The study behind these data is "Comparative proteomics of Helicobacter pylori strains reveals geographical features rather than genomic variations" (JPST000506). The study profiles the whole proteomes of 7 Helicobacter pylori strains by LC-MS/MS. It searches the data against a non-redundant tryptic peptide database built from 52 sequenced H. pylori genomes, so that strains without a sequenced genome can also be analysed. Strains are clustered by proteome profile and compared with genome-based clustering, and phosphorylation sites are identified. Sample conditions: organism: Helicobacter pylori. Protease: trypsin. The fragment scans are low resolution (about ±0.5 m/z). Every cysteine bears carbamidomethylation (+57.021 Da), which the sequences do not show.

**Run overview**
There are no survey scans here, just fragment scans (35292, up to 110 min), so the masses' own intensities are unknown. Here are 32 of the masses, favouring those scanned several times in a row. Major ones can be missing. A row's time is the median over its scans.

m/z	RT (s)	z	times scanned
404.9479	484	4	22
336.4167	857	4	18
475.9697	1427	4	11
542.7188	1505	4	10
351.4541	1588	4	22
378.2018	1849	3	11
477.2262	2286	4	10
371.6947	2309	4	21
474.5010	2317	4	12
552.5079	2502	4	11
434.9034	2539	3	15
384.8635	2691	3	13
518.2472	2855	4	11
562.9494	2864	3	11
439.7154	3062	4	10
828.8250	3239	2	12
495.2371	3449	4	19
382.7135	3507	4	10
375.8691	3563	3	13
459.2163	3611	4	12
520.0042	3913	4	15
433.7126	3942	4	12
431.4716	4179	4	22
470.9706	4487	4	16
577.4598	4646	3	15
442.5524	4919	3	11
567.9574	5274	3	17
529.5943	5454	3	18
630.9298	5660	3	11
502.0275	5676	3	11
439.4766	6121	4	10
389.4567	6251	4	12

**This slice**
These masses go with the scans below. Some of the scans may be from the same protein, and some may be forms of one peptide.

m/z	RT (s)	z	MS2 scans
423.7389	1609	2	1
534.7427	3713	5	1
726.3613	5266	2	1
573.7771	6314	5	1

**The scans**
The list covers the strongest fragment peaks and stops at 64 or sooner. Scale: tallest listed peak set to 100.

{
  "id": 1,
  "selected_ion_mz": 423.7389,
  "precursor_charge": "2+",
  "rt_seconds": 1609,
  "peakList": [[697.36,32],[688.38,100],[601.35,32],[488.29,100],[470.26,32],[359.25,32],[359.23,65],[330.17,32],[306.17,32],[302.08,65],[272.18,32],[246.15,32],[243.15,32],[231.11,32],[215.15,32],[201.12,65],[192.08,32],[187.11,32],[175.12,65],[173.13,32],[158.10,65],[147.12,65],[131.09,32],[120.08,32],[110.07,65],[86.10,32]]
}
Shortlist:
- ASSLEIAR	99%
From: NADH dehydrogenase subunit M (nuoM, A0A377RYN9)
Assignments: 175.12 (y_1), 359.25 (y_3), 488.29 (y_4), 601.35 (y_5), 688.38 (y_6), 131.09 (a_2), 246.15 (y_2 or b_3), 86.10 (Imm-L/I)

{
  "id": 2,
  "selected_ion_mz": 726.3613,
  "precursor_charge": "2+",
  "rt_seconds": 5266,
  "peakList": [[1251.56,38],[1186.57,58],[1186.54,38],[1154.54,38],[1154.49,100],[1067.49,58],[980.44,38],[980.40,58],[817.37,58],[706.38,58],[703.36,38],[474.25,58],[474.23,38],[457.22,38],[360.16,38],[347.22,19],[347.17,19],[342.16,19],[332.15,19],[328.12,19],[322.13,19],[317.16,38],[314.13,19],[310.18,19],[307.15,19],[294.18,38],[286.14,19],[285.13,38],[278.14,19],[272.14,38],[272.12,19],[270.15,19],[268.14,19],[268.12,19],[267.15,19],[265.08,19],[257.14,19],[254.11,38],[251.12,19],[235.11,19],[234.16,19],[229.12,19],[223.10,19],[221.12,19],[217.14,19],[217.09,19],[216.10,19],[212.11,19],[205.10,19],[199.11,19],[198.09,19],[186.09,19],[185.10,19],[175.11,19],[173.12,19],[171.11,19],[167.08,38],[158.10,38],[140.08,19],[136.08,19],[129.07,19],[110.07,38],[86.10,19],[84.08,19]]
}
Shortlist:
- LSPSSYNTQLWR	99%
From: Oxygen-insensitive NADPH nitroreductase (rdxA, A0A6S6PE70)
Assignments: 175.11 (y_1), 474.25 (y_3), 703.36 (y_5), 817.37 (y_6), 980.40 (y_7), 1067.49 (y_8), 1154.49 (y_9), 1251.56 (y_10), 457.22 (y_3-NH3), 173.12 (a_2), 270.15 (a_3), 136.08 (Imm-Y)

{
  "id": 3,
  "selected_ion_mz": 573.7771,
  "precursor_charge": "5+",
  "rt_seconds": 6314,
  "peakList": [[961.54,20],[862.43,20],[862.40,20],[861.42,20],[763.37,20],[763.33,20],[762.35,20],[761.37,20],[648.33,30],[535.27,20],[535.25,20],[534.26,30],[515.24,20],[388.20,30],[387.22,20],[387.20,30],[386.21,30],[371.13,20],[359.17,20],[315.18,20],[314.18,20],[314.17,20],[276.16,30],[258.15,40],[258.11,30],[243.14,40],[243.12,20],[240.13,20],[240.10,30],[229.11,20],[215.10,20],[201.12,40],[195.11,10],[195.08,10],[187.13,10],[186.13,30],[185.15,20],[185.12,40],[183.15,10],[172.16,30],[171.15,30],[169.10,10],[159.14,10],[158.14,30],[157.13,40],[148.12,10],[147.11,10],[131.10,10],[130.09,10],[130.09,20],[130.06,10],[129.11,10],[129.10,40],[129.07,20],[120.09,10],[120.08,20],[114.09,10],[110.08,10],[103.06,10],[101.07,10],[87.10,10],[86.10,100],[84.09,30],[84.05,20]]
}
Shortlist: unassigned

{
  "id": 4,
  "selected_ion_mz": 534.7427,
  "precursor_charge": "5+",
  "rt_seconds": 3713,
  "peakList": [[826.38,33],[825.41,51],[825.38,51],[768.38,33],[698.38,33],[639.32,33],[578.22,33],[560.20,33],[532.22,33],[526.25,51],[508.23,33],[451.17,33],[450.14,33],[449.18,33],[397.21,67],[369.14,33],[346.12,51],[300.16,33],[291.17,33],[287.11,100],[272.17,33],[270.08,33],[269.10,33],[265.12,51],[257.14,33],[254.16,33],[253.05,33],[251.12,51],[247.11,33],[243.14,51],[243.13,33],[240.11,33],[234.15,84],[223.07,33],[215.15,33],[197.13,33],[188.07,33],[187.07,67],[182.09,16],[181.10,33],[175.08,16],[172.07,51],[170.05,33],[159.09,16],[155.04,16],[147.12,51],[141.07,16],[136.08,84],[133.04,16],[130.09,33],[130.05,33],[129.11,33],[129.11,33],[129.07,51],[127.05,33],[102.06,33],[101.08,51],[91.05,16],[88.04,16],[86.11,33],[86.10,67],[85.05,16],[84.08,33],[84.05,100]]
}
Shortlist: no reliable match

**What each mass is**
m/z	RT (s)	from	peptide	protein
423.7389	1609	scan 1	ASSLEIAR	nuoM
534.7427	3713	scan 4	unknown	-
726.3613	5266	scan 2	LSPSSYNTQLWR	rdxA
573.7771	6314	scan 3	unknown	-